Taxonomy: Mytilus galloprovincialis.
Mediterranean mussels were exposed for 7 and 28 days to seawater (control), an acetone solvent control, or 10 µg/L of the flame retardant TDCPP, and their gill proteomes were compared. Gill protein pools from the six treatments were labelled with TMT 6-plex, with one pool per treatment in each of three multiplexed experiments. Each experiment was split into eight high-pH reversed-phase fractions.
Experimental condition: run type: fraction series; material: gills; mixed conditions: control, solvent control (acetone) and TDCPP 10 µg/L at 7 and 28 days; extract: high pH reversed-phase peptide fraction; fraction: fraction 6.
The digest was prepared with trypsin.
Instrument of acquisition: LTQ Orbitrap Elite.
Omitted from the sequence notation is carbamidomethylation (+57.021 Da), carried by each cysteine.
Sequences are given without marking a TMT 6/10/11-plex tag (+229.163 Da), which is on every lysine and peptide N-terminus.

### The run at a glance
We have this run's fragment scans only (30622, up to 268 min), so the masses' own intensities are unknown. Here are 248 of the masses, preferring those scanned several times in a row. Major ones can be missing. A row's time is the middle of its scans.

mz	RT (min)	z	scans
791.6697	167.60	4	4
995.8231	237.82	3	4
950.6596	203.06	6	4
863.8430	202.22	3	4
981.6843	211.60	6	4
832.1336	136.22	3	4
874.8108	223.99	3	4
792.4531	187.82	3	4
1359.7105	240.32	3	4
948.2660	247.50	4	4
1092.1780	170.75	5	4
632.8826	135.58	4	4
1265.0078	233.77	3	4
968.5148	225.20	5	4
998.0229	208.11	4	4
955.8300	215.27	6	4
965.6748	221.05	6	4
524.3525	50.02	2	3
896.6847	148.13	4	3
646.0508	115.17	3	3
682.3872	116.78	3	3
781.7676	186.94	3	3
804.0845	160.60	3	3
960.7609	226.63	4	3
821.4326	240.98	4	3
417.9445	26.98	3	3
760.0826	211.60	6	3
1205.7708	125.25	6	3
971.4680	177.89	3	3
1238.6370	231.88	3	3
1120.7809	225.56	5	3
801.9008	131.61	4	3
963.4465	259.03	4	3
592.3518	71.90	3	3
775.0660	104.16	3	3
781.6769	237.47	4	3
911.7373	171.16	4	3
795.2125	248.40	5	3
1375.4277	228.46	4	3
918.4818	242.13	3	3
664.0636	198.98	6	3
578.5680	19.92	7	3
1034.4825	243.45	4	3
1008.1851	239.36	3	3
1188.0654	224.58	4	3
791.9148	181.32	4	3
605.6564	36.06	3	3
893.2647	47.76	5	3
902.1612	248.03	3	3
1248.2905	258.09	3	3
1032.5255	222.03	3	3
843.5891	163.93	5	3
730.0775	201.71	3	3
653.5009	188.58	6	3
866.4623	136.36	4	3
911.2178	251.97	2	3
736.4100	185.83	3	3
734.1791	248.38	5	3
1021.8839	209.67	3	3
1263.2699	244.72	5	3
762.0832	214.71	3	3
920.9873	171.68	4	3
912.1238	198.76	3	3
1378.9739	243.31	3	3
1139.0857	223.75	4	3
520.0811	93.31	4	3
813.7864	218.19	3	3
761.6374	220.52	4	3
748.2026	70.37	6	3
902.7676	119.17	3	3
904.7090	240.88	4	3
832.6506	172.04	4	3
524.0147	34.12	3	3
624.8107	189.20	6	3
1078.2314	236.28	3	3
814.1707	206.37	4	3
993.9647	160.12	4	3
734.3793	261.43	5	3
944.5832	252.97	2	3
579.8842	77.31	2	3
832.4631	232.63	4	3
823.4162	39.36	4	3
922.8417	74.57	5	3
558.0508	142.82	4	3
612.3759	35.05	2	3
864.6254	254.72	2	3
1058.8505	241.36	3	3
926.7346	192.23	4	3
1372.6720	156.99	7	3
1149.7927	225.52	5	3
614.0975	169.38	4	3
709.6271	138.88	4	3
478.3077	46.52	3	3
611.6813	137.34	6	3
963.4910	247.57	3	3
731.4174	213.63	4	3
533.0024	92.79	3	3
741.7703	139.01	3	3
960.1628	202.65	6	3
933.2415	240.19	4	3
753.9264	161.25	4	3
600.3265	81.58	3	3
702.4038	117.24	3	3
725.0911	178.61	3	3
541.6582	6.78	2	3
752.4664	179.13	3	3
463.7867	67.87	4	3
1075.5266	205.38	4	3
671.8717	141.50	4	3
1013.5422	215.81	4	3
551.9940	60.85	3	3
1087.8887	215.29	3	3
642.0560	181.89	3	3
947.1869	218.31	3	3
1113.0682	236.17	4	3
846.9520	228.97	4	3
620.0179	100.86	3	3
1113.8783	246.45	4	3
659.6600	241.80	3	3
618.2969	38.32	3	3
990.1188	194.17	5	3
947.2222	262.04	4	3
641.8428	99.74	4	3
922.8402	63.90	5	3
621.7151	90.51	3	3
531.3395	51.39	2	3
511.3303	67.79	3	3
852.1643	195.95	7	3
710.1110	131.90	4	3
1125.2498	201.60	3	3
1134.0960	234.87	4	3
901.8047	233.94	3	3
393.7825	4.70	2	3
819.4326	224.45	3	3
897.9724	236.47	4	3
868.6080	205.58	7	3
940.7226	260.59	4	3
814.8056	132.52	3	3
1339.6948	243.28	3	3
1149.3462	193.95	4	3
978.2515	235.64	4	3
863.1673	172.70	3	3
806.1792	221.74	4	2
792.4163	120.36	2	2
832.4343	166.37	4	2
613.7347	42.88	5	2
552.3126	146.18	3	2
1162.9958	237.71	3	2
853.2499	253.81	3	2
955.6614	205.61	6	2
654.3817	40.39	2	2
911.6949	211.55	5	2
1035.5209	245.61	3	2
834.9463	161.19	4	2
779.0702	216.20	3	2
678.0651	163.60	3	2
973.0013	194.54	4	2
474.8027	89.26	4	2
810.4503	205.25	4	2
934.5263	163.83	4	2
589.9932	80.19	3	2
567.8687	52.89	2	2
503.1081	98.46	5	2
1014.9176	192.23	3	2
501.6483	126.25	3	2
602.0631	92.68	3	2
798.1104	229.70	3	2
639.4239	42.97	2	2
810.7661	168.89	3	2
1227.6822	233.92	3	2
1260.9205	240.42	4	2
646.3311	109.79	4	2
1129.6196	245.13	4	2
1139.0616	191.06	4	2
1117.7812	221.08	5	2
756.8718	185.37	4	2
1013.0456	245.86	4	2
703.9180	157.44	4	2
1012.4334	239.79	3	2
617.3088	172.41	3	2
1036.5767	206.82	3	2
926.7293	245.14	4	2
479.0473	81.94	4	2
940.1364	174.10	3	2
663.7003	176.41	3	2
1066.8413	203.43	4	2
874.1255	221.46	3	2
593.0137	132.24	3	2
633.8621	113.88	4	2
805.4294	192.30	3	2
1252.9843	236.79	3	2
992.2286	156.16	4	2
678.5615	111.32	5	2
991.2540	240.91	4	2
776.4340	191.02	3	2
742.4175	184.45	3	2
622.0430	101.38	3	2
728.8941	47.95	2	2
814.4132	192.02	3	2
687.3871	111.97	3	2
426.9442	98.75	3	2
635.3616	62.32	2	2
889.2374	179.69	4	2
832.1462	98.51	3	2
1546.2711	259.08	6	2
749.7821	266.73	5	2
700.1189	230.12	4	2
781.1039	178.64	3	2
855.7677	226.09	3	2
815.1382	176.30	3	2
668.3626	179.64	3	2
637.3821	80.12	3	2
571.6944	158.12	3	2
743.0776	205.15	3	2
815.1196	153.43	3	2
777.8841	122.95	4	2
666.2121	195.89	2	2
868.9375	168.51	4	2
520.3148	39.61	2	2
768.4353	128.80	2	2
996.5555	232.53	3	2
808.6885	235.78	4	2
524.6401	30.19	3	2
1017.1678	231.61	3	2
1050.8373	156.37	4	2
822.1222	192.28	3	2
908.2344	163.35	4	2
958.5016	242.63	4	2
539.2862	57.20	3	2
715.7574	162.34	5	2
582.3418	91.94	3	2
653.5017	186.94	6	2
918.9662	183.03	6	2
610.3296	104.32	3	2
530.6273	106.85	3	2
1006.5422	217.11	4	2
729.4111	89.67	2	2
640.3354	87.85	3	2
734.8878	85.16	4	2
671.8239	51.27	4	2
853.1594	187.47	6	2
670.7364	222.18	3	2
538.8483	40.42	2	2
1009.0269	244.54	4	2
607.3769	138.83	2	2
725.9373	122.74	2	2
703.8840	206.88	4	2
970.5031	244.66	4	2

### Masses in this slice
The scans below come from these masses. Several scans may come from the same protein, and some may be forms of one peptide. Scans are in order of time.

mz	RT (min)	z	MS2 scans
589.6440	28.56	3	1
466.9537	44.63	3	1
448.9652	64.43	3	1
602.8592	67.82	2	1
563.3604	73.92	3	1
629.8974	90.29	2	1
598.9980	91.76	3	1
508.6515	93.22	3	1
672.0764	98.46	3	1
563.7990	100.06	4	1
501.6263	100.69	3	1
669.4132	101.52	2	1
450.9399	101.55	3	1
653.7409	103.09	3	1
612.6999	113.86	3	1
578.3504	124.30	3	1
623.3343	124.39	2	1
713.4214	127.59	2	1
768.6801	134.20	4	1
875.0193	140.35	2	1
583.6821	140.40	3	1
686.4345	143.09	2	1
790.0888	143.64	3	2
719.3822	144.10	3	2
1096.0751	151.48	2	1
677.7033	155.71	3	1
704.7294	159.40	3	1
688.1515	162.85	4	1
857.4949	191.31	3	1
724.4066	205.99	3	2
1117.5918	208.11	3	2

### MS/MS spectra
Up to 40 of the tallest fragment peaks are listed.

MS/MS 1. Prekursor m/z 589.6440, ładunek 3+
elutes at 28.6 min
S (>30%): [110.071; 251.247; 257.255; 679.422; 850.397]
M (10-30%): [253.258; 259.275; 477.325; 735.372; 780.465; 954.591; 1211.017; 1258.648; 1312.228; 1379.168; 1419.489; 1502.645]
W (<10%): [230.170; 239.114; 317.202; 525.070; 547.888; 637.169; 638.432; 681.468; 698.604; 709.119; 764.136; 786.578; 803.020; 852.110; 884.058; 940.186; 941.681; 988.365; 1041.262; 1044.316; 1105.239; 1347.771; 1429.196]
Call: STSTEDHTTTTK
Certainty: 99%
From: Dihydrolipoamide acetyltransferase component of pyruvate dehydrogenase complex (MGAL_10B026532, A0A8B6D484)
Matched peaks: immonium H 110.07, cleaved tag 230.17, HT internal 239.11, b1 317.20, y2 477.33, y4 679.42, b5 735.37, y5 780.47, b6 850.40

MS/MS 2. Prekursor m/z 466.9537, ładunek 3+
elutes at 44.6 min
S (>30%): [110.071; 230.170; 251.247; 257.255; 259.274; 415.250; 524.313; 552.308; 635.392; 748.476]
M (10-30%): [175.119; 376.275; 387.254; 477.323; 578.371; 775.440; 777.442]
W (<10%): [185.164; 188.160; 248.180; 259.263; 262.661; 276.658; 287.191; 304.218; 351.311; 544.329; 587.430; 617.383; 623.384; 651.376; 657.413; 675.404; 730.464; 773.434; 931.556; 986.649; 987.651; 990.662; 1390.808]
Call: GQHVIGTTK
Certainty: 99%
From: Adenylosuccinate synthase (MGAL_10B077536, A0A8B6BXW2)
Matched peaks: immonium H 110.07, cleaved tag 230.17, b3^2+ 276.66, b1 287.19, y1 376.28, a2 387.25, b2 415.25, y2 477.32, a3 524.31, b3 552.31, y3 578.37, y4-18 617.38, a4 623.38, y4 635.39, b4 651.38, y5-18 730.46, y5 748.48

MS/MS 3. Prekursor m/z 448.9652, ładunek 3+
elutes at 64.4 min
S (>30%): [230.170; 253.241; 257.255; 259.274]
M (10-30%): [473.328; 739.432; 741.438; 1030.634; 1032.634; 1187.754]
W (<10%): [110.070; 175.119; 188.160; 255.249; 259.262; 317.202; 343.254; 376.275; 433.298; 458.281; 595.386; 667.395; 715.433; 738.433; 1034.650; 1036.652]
Call: no reliable match

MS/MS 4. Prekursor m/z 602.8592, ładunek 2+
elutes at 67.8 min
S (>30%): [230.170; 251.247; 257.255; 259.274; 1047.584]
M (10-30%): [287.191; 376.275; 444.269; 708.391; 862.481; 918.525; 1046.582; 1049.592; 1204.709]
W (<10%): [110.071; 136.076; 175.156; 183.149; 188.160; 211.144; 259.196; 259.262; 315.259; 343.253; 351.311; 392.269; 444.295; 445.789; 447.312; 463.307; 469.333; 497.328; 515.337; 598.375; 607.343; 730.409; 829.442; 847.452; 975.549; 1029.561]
Call: GPITCAK
Certainty: 99%
From: Cleavage stimulation factor 50 kDa subunit (MGAL_10B050258, A0A8B6HE67)
Matched peaks: cleaved tag 230.17, a1 259.20, b1 287.19, y1 376.28, y2 447.31, a3 469.33, b3 497.33, b4 598.38, y3 607.34, y4 708.39, b6 829.44, y6 918.53, p 1204.71

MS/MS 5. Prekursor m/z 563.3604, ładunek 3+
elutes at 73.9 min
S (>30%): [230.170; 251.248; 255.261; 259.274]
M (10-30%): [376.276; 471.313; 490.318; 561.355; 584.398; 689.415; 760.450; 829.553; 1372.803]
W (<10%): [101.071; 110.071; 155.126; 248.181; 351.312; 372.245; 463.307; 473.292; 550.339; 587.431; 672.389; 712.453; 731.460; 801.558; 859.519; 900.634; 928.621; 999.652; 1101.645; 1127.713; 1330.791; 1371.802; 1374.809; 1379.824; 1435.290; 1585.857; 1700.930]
Call: KLEVAQANK
Certainty: 99%
From: Dynactin 1 (MGAL_10B052977, A0A8B6EGU4)
Matched peaks: immonium Q 101.07, cleaved tag 230.17, y1 376.28, y2-17 473.29, y2 490.32, y3 561.36, b1 587.43, y4-17 672.39, y4 689.42, y5 760.45, a3 801.56, b3 829.55, y6 859.52, b4 928.62, b5 999.65, y8 1101.65, b6 1127.71

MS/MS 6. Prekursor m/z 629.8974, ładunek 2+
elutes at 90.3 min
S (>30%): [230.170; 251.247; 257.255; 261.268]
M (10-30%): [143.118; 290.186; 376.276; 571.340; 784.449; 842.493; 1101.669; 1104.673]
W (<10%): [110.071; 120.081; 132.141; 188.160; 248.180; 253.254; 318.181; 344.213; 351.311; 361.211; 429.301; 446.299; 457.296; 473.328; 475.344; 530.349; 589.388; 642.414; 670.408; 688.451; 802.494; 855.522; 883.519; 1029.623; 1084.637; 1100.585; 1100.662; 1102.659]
Call: QVNVNVK
Certainty: 90%
From: Uncharacterized protein (MGAL_10B070843, A0A8B6FUU8)
Matched peaks: cleaved tag 230.17, y1 376.28, a2 429.30, b2 457.30, y2 475.34, b3 571.34, y3 589.39, a4 642.41, b4 670.41, y4 688.45, b5 784.45, y5 802.49, a6 855.52, b6 883.52

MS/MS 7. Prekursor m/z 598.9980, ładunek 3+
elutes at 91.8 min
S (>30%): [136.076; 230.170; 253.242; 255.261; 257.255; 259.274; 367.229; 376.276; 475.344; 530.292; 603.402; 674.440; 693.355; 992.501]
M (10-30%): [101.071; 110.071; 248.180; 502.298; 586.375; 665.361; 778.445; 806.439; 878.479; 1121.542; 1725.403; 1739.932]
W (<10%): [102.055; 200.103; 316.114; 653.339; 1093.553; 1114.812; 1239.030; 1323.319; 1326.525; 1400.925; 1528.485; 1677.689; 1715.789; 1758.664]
Call: HYYLADEAQVK
Certainty: 99%
From: phosphoglycerate mutase (2,3-diphosphoglycerate-dependent) (MGAL_10B040287, A0A8B6FA55)
Matched peaks: immonium Q 101.07, immonium E 102.06, immonium H 110.07, immonium Y 136.08, AQ internal 200.10, cleaved tag 230.17, ADE internal 316.11, b1 367.23, y1 376.28, y2 475.34, a2 502.30, b2 530.29, y3-17 586.38, y3 603.40, a3 665.36, y4 674.44, b3 693.36, a4 778.45, b4 806.44, b6 992.50, a7 1093.55, b7 1121.54

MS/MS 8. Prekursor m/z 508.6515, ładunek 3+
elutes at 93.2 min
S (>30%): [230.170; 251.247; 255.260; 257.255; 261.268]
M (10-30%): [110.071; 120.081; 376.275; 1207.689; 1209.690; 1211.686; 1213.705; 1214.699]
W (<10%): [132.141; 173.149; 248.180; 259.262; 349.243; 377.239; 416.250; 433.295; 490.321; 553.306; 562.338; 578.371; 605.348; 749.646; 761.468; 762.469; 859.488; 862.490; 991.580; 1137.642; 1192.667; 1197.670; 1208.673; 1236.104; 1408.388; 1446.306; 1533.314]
Call: FLDKEGK
Certainty: 90%
From: Cytochrome P450, family 2, subfamily J (MGAL_10B006431, A0A8B6BHW6)
Matched peaks: immonium F 120.08, cleaved tag 230.17, a1 349.24, y1 376.28, b1 377.24, y2 433.30, b2 490.32, y3 562.34, b3 605.35, p^2+ 762.47

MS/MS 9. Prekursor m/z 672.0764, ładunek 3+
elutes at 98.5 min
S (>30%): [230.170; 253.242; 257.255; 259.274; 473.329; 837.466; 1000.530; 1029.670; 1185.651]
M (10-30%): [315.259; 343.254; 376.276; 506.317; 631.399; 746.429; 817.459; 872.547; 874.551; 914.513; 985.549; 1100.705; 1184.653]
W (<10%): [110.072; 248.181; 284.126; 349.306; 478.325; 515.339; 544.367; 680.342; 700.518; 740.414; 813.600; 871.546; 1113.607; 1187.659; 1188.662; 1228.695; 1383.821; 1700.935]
Call: LKITDAPADSAPK
Certainty: 99%
From: Dihydrolipoyllysine-residue succinyltransferase component of 2-oxoglutarate dehydrogenase complex, mitochondrial (MGAL_10B054022, A0A8B6D685)
Matched peaks: cleaved tag 230.17, DAP internal 284.13, a1 315.26, b1 343.25, y1 376.28, y2 473.33, b5^2+ 515.34, y3 544.37, y4 631.40, b2 700.52, y5 746.43, b3 813.60, y6 817.46, y7 914.51, y8 985.55, b5 1029.67, b6 1100.71, b9 1383.82

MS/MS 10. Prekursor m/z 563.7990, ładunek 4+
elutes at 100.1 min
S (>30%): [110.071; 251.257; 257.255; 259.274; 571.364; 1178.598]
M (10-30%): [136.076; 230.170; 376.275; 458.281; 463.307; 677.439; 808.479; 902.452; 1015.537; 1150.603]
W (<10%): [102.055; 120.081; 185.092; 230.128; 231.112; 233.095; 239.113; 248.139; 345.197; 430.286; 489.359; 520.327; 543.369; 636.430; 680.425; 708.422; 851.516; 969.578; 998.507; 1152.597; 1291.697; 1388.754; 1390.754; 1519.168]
Call: TREGNDLYHEMITSK
Certainty: 99%
From: ATP synthase subunit beta (MGAL_10B034457, A0A8B6H7T7)
Matched peaks: immonium E 102.06, immonium H 110.07, immonium Y 136.08, cleaved tag 230.17, y1 376.28, y2 463.31, y4 677.44, y5 808.48, b6 902.45, b7-17 998.51, b7 1015.54, a8 1150.60, b8 1178.60

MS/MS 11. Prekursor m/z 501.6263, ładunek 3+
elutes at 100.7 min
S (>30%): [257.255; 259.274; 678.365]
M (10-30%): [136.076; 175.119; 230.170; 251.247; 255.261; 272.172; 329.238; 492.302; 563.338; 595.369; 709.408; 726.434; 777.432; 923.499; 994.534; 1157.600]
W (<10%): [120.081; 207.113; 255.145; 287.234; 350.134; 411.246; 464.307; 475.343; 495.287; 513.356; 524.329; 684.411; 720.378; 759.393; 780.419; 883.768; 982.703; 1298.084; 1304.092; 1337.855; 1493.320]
Call: VYADVNALRPR
Certainty: 99%
From: non-specific serine/threonine protein kinase (MGAL_10B043478, A0A8B6G6Y8)
Matched peaks: immonium Y 136.08, y1 175.12, cleaved tag 230.17, y2-17 255.15, y2 272.17, b1 329.24, YAD internal 350.13, y3-17 411.25, a2 464.31, b2 492.30, y4-17 524.33, b3 563.34, y5-17 595.37, b4 678.37, y6-17 709.41, y6 726.43, b5 777.43, y8-17 923.50, y9-17 994.53, y10-17 1157.60

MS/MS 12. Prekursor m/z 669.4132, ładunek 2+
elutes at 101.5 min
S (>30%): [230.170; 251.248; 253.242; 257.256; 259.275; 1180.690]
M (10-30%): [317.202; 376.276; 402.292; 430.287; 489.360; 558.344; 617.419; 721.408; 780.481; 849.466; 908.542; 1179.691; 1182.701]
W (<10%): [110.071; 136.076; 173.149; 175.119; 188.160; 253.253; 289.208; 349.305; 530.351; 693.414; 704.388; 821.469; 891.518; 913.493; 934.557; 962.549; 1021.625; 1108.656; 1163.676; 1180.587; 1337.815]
Call: SIQYQLK
Certainty: 99%
From: C1q domain-containing protein (AM593_10019, A0A3R5SQ93)
Matched peaks: immonium Y 136.08, cleaved tag 230.17, a1 289.21, b1 317.20, y1 376.28, a2 402.29, b2 430.29, y2 489.36, a3 530.35, b3 558.34, y3 617.42, a4 693.41, b4-17 704.39, b4 721.41, y4 780.48, a5 821.47, b5 849.47, y5-17 891.52, y5 908.54, a6 934.56, b6 962.55, y6 1021.63, p 1337.82

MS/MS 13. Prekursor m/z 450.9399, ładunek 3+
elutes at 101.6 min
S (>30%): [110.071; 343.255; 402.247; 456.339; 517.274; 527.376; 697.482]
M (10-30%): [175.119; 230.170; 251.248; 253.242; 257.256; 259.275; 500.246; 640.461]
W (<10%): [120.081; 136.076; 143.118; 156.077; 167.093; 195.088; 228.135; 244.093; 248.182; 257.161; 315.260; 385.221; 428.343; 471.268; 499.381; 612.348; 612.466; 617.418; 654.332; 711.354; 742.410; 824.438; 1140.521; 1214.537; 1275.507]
Call: LLALGHN[Deamidated]GAVR
Certainty: 99%
From: Cleavage stimulation factor 50 kDa subunit (MGAL_10B050258, A0A8B6HE67)
Matched peaks: immonium H 110.07, GH-28 internal 167.09, y1 175.12, GH internal 195.09, GAV internal 228.14, cleaved tag 230.17, N[Deamidated]GA internal 244.09, y2-17 257.16, a1 315.26, b1 343.26, y4-17 385.22, y4 402.25, a2 428.34, b2 456.34, a3 499.38, y5-17 500.25, y5 517.27, b3 527.38, a4 612.47, b4 640.46, y6 654.33, b5 697.48, y7 711.35, y8 824.44

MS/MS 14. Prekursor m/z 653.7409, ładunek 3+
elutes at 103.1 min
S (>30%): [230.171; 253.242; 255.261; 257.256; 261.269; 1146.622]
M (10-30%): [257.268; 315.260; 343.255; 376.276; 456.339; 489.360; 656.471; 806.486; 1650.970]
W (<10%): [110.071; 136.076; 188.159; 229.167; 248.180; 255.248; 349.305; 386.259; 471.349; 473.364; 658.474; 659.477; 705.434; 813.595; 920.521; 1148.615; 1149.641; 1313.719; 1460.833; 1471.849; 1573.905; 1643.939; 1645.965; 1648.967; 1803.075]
Call: ILKPENTTDIK
Certainty: 99%
From: Dihydrolipoamide acetyltransferase component of pyruvate dehydrogenase complex (MGAL_10B026532, A0A8B6D484)
Matched peaks: cleaved tag 230.17, a1 315.26, b1 343.26, y1 376.28, b2 456.34, y2-18 471.35, y2 489.36, y4 705.43, y5 806.49, b3 813.60, y6 920.52, y8 1146.62

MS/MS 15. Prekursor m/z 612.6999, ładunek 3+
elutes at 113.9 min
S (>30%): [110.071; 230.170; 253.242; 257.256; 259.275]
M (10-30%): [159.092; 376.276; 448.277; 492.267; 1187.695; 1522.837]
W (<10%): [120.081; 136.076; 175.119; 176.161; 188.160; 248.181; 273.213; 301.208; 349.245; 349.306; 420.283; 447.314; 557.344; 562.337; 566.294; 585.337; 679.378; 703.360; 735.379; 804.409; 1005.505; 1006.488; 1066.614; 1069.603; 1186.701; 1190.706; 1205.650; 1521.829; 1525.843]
Call: FDPNTIKDAK
Certainty: 90%
From: SAM domain-containing protein (AM593_04460, A0A3L5TT24)
Matched peaks: immonium F 120.08, cleaved tag 230.17, a1 349.25, y1 376.28, y2 447.31, b2 492.27, y3 562.34, b4 703.36, b5 804.41

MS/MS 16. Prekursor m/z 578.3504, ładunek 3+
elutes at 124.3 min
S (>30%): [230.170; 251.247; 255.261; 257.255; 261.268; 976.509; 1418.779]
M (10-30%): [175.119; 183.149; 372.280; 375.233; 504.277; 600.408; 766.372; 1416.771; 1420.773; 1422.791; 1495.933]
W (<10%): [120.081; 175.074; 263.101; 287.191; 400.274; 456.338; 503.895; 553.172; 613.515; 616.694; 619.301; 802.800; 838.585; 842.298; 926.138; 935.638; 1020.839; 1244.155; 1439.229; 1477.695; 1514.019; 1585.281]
Call: GLKPIFDESIR
Certainty: 99%
From: Ras-related C3 botulinum toxin substrate 1 (MGAL_10B040948, A0A8B6CHU5)
Matched peaks: immonium F 120.08, y1 175.12, cleaved tag 230.17, b1 287.19, a2 372.28, y3 375.23, b2 400.27, y4 504.28, y5 619.30, y6 766.37, y8 976.51

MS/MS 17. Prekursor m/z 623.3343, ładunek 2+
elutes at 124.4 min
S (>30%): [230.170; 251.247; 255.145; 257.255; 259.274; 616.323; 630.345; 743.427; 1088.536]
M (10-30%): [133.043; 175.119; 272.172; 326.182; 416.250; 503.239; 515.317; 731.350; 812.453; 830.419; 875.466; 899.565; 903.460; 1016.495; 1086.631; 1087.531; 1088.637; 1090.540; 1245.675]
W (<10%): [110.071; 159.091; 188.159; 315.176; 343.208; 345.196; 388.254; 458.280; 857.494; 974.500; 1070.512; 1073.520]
Call: WVDICAPR
Certainty: 99%
From: phosphoenolpyruvate carboxykinase (GTP) (MGAL_10B018446, A0A8B6CG53)
Matched peaks: immonium C(cam) 133.04, immonium W 159.09, y1 175.12, cleaved tag 230.17, y2-17 255.15, y2 272.17, y3-17 326.18, y3 343.21, a1 388.25, b1 416.25, y4 503.24, b2 515.32, y5 616.32, b3 630.35, y6 731.35, b4 743.43, y7 830.42, a5 875.47, b5 903.46, b6 974.50

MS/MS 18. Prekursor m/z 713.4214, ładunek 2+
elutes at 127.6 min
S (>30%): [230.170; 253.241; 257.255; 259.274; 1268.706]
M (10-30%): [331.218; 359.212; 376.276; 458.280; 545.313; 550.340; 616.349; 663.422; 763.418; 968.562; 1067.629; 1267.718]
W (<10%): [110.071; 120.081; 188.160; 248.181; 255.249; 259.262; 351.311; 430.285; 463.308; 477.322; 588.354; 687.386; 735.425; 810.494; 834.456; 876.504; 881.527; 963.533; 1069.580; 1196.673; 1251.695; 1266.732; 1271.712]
Call: EVSAFLSSK
Certainty: 99%
From: EF-hand domain-containing protein (MGAL_10B064840, A0A8B6CC76)
Matched peaks: immonium F 120.08, cleaved tag 230.17, a1 331.22, b1 359.21, y1 376.28, a2 430.29, b2 458.28, y2 463.31, b3 545.31, y3 550.34, a4 588.35, b4 616.35, y4 663.42, a5 735.43, b5 763.42, y5 810.49, b6 876.50, y6 881.53, b7 963.53, y7 968.56, y8 1067.63

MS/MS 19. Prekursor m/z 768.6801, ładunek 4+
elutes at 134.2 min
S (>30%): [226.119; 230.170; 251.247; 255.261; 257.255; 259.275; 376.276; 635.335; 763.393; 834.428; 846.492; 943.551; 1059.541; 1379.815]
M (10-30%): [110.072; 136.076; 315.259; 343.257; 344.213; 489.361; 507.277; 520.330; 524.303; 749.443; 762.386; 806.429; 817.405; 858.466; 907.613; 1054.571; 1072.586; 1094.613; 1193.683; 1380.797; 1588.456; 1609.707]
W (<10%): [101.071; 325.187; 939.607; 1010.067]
Call: NYQQAPQVLFSHKEPPMELK
Certainty: 99%
From: Arp2/3 complex 34 kDa subunit (MGAL_10B049048, A0A8B6CTE1)
Matched peaks: immonium Q 101.07, immonium H 110.07, immonium Y 136.08, PQ internal 226.12, cleaved tag 230.17, PQV internal 325.19, b1 344.21, y1 376.28, y2 489.36, b2 507.28, b3 635.34, y4 749.44, b4 763.39, b5-17 817.41, b5 834.43, y5 846.49, y6 943.55, y7-18 1054.57, b7 1059.54, y7 1072.59

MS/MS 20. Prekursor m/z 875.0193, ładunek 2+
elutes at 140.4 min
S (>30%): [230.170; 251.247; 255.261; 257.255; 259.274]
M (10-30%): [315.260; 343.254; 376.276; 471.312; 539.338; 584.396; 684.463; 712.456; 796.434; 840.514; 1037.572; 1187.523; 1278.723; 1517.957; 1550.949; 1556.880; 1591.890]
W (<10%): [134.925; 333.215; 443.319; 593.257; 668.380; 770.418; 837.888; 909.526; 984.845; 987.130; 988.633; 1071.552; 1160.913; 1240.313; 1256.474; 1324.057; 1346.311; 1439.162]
Call: IQLQQLQEYK
Certainty: 99%
From: Dynactin 1 (MGAL_10B052977, A0A8B6EGU4)
Matched peaks: cleaved tag 230.17, a1 315.26, b1 343.25, y1 376.28, a2 443.32, b2 471.31, y2 539.34, b3 584.40, y3 668.38, a4 684.46, b4 712.46, y4 796.43, b5 840.51, y5 909.53, y6 1037.57, y8 1278.72

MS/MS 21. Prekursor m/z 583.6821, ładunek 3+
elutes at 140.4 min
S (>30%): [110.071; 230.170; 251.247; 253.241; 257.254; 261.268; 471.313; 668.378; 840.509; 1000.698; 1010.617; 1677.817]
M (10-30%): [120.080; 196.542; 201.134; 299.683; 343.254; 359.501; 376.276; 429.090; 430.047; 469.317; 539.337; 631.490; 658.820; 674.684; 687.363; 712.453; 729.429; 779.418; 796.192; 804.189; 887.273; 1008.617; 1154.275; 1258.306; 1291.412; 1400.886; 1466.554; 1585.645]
The same neutral mass as scan 20, at another charge and at about the same time. Shared peaks include scan 20's b1, b2, b4, b5, y1, y2 and y3.
Call: IQLQQLQEYK
Certainty: 99%
From: Dynactin 1 (MGAL_10B052977, A0A8B6EGU4)
Matched peaks: cleaved tag 230.17, b1 343.25, y1 376.28, b2 471.31, y2 539.34, y3 668.38, b4 712.45, y4-17 779.42, b5 840.51

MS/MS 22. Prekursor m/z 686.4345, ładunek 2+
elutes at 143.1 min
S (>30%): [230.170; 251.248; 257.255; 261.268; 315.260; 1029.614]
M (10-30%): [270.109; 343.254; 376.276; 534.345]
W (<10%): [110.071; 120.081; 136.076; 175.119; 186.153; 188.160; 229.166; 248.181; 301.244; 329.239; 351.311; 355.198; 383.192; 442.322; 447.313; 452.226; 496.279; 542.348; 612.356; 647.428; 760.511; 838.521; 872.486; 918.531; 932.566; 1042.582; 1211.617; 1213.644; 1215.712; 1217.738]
Call: IPGDLLSAK
Certainty: 99%
From: Cytochrome P450, family 2, subfamily J (MGAL_10B006431, A0A8B6BHW6)
Matched peaks: cleaved tag 230.17, PGD internal 270.11, a1 315.26, b1 343.25, y1 376.28, PGDL internal 383.19, y2 447.31, PGDLL internal 496.28, y3 534.35, b4 612.36, y4 647.43, y5 760.51, b6 838.52, y7 932.57, y8 1029.61

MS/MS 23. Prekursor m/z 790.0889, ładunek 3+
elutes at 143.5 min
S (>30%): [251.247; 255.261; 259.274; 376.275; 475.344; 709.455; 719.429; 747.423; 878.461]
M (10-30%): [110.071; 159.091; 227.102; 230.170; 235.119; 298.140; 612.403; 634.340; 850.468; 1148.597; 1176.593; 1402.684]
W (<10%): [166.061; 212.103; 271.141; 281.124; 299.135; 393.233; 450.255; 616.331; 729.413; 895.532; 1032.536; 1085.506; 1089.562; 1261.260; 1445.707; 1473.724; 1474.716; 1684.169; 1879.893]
Call: YGPSLMPGGSPEAWPHVK
Certainty: 99%
From: 6-phosphogluconate dehydrogenase, decarboxylating (MGAL_10B021916, A0A8B6H4C2)
Matched peaks: immonium H 110.07, immonium W 159.09, PGG internal 212.10, PE internal 227.10, cleaved tag 230.17, PH internal 235.12, PEA internal 298.14, PGGS internal 299.14, y1 376.28, b1 393.23, b2 450.26, y2 475.34, y3 612.40, b4-18 616.33, b4 634.34, y4 709.46, a5 719.43, b5-18 729.41, b5 747.42, a6 850.47, b6 878.46, y5 895.53, b8 1032.54, b9 1089.56, a10 1148.60, b10 1176.59, b12 1402.68, b13 1473.72, b13 isotope 1474.72

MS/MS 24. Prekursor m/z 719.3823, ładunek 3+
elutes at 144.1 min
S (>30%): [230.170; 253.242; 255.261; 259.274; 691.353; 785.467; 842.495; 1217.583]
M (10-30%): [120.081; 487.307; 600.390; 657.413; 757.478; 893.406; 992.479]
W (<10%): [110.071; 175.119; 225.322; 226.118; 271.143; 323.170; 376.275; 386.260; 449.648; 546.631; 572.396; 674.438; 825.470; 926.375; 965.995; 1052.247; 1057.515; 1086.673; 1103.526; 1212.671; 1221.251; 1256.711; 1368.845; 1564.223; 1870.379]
Call: GVTLGQGPPQVSDPFTGGGR
Certainty: 99%
From: Phospholipase A-2-activating protein (MGAL_10B036007, A0A8B6D2P0)
Matched peaks: immonium F 120.08, y1 175.12, PQ internal 226.12, cleaved tag 230.17, PPQ internal 323.17, b2 386.26, b3 487.31, a4 572.40, b4 600.39, b5 657.41, y7 691.35, a6 757.48, b6 785.47, b7-17 825.47, b7 842.50, y9 893.41, y10 992.48, y12 1217.58

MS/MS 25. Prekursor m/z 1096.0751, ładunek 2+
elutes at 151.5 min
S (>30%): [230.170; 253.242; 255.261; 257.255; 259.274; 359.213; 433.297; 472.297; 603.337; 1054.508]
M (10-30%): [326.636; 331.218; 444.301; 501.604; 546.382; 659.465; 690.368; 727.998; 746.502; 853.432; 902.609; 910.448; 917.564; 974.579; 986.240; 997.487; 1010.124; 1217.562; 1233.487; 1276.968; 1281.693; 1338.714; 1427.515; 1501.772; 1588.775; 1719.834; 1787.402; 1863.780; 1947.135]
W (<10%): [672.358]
Call: EIMSYGSGYGGNSLLGK
Certainty: 99%
From: phosphoenolpyruvate carboxykinase (GTP) (MGAL_10B018446, A0A8B6CG53)
Matched peaks: cleaved tag 230.17, a1 331.22, b1 359.21, y2 433.30, a2 444.30, b2 472.30, y3 546.38, b3 603.34, y4 659.47, b4-18 672.36, b4 690.37, y5 746.50, b5 853.43, b6 910.45, y7 917.56, y8 974.58, b7 997.49, b8 1054.51, b9 1217.56, y11 1281.69, y12 1338.71, y13 1501.77, y15 1719.83

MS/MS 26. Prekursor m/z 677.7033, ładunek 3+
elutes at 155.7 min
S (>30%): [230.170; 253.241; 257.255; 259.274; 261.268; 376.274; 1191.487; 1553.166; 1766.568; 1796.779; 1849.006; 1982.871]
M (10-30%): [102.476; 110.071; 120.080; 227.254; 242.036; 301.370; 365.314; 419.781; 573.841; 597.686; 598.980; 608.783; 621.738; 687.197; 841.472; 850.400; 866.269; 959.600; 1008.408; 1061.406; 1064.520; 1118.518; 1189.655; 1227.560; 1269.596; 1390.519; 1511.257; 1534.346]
Call: no confident match

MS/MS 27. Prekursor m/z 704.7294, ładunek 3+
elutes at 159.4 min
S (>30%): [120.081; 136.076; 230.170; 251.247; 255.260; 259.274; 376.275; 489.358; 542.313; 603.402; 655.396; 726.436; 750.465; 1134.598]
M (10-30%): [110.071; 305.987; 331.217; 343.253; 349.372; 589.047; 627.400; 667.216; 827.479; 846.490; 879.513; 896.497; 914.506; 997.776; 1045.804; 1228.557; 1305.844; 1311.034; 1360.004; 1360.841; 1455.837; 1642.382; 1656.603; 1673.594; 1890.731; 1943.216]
Call: TPNIATSYGVEFNIK
Certainty: 99%
From: Uncharacterized protein (MGAL_10B002767, A0A8B6EA18)
Matched peaks: immonium F 120.08, immonium Y 136.08, cleaved tag 230.17, b1 331.22, y1 376.28, y2 489.36, b3 542.31, y3 603.40, a4 627.40, b4 655.40, b5 726.44, y4 750.47, b6 827.48, y5 879.51, b7-18 896.50, b7 914.51, b9 1134.60

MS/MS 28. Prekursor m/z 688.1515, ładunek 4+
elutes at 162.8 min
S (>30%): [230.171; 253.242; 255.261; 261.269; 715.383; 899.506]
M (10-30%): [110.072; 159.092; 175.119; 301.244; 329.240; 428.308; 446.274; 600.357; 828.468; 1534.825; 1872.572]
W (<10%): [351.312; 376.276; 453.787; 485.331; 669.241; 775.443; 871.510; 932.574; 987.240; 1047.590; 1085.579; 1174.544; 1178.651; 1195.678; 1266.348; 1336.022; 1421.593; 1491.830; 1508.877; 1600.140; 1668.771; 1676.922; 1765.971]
Call: VVGDDIAWLKFDKEGTLR
Certainty: 99%
From: phosphoenolpyruvate carboxykinase (GTP) (MGAL_10B018446, A0A8B6CG53)
Matched peaks: immonium W 159.09, y1 175.12, cleaved tag 230.17, a1 301.24, b1 329.24, b2 428.31, y4 446.27, b3 485.33, b4 600.36, b5 715.38, b6 828.47, a7 871.51, b7 899.51, y6 932.57, b8 1085.58

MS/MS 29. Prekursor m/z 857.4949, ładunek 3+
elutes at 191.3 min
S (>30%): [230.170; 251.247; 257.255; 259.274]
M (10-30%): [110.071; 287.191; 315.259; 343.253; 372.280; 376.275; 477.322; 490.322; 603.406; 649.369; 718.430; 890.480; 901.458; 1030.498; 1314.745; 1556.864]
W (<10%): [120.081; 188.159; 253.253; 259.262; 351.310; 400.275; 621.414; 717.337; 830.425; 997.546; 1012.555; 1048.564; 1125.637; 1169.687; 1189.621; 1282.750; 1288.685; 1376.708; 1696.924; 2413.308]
Call: LFLN[Deamidated]GDLEGVLYKGDTK
Certainty: 99%
From: Endoplasmic reticulum resident protein 29 (MGAL_10B002933, A0A8B6FHR2)
Matched peaks: immonium F 120.08, cleaved tag 230.17, a1 315.26, b1 343.25, y1 376.28, y2 477.32, b2 490.32, b3 603.41, y4 649.37, b4 718.43, b6 890.48, y6 1169.69, b9 1189.62, b10 1288.69

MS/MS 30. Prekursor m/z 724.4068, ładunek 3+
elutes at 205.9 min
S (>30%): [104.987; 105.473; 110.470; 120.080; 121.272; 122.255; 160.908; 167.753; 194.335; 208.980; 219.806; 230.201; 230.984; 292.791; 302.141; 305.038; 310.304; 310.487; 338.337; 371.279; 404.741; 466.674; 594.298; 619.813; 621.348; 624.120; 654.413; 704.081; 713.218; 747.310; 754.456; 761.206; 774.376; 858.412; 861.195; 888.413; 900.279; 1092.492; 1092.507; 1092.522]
Call: not identified

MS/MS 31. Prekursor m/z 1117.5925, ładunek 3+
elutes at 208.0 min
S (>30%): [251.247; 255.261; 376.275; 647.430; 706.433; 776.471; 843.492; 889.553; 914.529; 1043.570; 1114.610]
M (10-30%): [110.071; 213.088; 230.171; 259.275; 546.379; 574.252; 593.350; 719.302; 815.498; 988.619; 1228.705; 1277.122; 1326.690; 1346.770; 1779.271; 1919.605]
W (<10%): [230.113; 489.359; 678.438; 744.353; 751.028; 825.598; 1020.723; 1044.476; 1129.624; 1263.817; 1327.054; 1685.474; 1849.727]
Call: YLSIHAEAPDFVDMSVTQEVLETGIK
Certainty: 99%
From: ATP synthase subunit beta (MGAL_10B034457, A0A8B6H7T7)
Matched peaks: immonium H 110.07, PD internal 213.09, TQ internal 230.11, cleaved tag 230.17, y1 376.28, y2 489.36, y3 546.38, PDFVD internal 574.25, b3 593.35, y4 647.43, a4 678.44, b4 706.43, y5 776.47, a5 815.50, b5 843.49, y6 889.55, b6 914.53, y7 988.62, b7 1043.57, b8 1114.61, y9-17 1228.71, b10 1326.69, y10 1346.77

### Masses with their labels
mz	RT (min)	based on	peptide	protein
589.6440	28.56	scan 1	STSTEDHTTTTK	Dihydrolipoamide acetyltransferase component of pyruvate dehydrogenase complex (A0A8B6D484)
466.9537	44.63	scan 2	GQHVIGTTK	Adenylosuccinate synthase (A0A8B6BXW2)
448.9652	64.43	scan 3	not assigned	-
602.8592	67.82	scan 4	GPITCAK	Cleavage stimulation factor 50 kDa subunit (A0A8B6HE67)
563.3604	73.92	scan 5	KLEVAQANK	Dynactin 1 (A0A8B6EGU4)
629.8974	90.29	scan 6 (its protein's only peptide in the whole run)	QVNVNVK	Uncharacterized protein (A0A8B6FUU8) (rests on one peptide)
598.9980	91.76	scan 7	HYYLADEAQVK	phosphoglycerate mutase (2,3-diphosphoglycerate-dependent) (A0A8B6FA55)
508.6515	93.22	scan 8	FLDKEGK	Cytochrome P450, family 2, subfamily J (A0A8B6BHW6)
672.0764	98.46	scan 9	LKITDAPADSAPK	Dihydrolipoyllysine-residue succinyltransferase component of 2-oxoglutarate dehydrogenase complex, mitochondrial (A0A8B6D685)
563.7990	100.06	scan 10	TREGNDLYHEMITSK	ATP synthase subunit beta (A0A8B6H7T7)
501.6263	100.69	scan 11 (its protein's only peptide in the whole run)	VYADVNALRPR	non-specific serine/threonine protein kinase (A0A8B6G6Y8) (rests on one peptide)
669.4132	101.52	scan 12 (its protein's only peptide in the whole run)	SIQYQLK	C1q domain-containing protein (A0A3R5SQ93) (rests on one peptide)
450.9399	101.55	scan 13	LLALGHN[Deamidated]GAVR	Cleavage stimulation factor 50 kDa subunit (A0A8B6HE67)
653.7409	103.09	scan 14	ILKPENTTDIK	Dihydrolipoamide acetyltransferase component of pyruvate dehydrogenase complex (A0A8B6D484)
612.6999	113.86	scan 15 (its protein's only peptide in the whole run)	FDPNTIKDAK	SAM domain-containing protein (A0A3L5TT24) (rests on one peptide)
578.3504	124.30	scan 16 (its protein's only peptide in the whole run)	GLKPIFDESIR	Ras-related C3 botulinum toxin substrate 1 (A0A8B6CHU5) (rests on one peptide)
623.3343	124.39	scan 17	WVDICAPR	phosphoenolpyruvate carboxykinase (GTP) (A0A8B6CG53)
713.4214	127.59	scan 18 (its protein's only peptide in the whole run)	EVSAFLSSK	EF-hand domain-containing protein (A0A8B6CC76) (rests on one peptide)
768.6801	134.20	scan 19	NYQQAPQVLFSHKEPPMELK	Arp2/3 complex 34 kDa subunit (A0A8B6CTE1)
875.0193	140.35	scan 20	IQLQQLQEYK	Dynactin 1 (A0A8B6EGU4)
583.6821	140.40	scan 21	IQLQQLQEYK	Dynactin 1 (A0A8B6EGU4)
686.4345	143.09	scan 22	IPGDLLSAK	Cytochrome P450, family 2, subfamily J (A0A8B6BHW6)
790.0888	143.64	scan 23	YGPSLMPGGSPEAWPHVK	6-phosphogluconate dehydrogenase, decarboxylating (A0A8B6H4C2)
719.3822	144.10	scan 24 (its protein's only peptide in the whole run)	GVTLGQGPPQVSDPFTGGGR	Phospholipase A-2-activating protein (A0A8B6D2P0) (rests on one peptide)
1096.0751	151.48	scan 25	EIMSYGSGYGGNSLLGK	phosphoenolpyruvate carboxykinase (GTP) (A0A8B6CG53)
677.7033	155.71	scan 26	not assigned	-
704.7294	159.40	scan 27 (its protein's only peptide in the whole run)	TPNIATSYGVEFNIK	Uncharacterized protein (A0A8B6EA18) (rests on one peptide)
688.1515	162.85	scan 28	VVGDDIAWLKFDKEGTLR	phosphoenolpyruvate carboxykinase (GTP) (A0A8B6CG53)
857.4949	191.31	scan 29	LFLN[Deamidated]GDLEGVLYKGDTK	Endoplasmic reticulum resident protein 29 (A0A8B6FHR2)
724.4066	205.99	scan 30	not assigned	-
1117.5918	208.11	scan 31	YLSIHAEAPDFVDMSVTQEVLETGIK	ATP synthase subunit beta (A0A8B6H7T7)

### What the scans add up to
- Scans 1 and 14: 2 peptides of Dihydrolipoamide acetyltransferase component of pyruvate dehydrogenase complex (MGAL_10B026532, A0A8B6D484). These scans cover residues 105-115 and 152-163 of its 481 residues.
- Scans 4 and 13: 2 peptides of Cleavage stimulation factor 50 kDa subunit (MGAL_10B050258, A0A8B6HE67). These scans cover residues 264-270 and 392-402 of its 432 residues.
- Scans 5, 20 and 21: 2 peptides of Dynactin 1 (MGAL_10B052977, A0A8B6EGU4). These scans cover residues 902-911 and 1224-1232 of its 1928 residues.
- Scans 8 and 22: 2 peptides of Cytochrome P450, family 2, subfamily J (MGAL_10B006431, A0A8B6BHW6). These scans cover residues 231-239 and 420-426 of its 498 residues.
- Scans 10 and 31: 2 peptides of ATP synthase subunit beta (MGAL_10B034457, A0A8B6H7T7). These scans cover residues 189-214 and 266-280 of its 554 residues.
- Scans 17, 25 and 28: 3 peptides of phosphoenolpyruvate carboxykinase (GTP) (MGAL_10B018446, A0A8B6CG53). These scans cover residues 55-62, 249-265 and 330-347 of its 646 residues.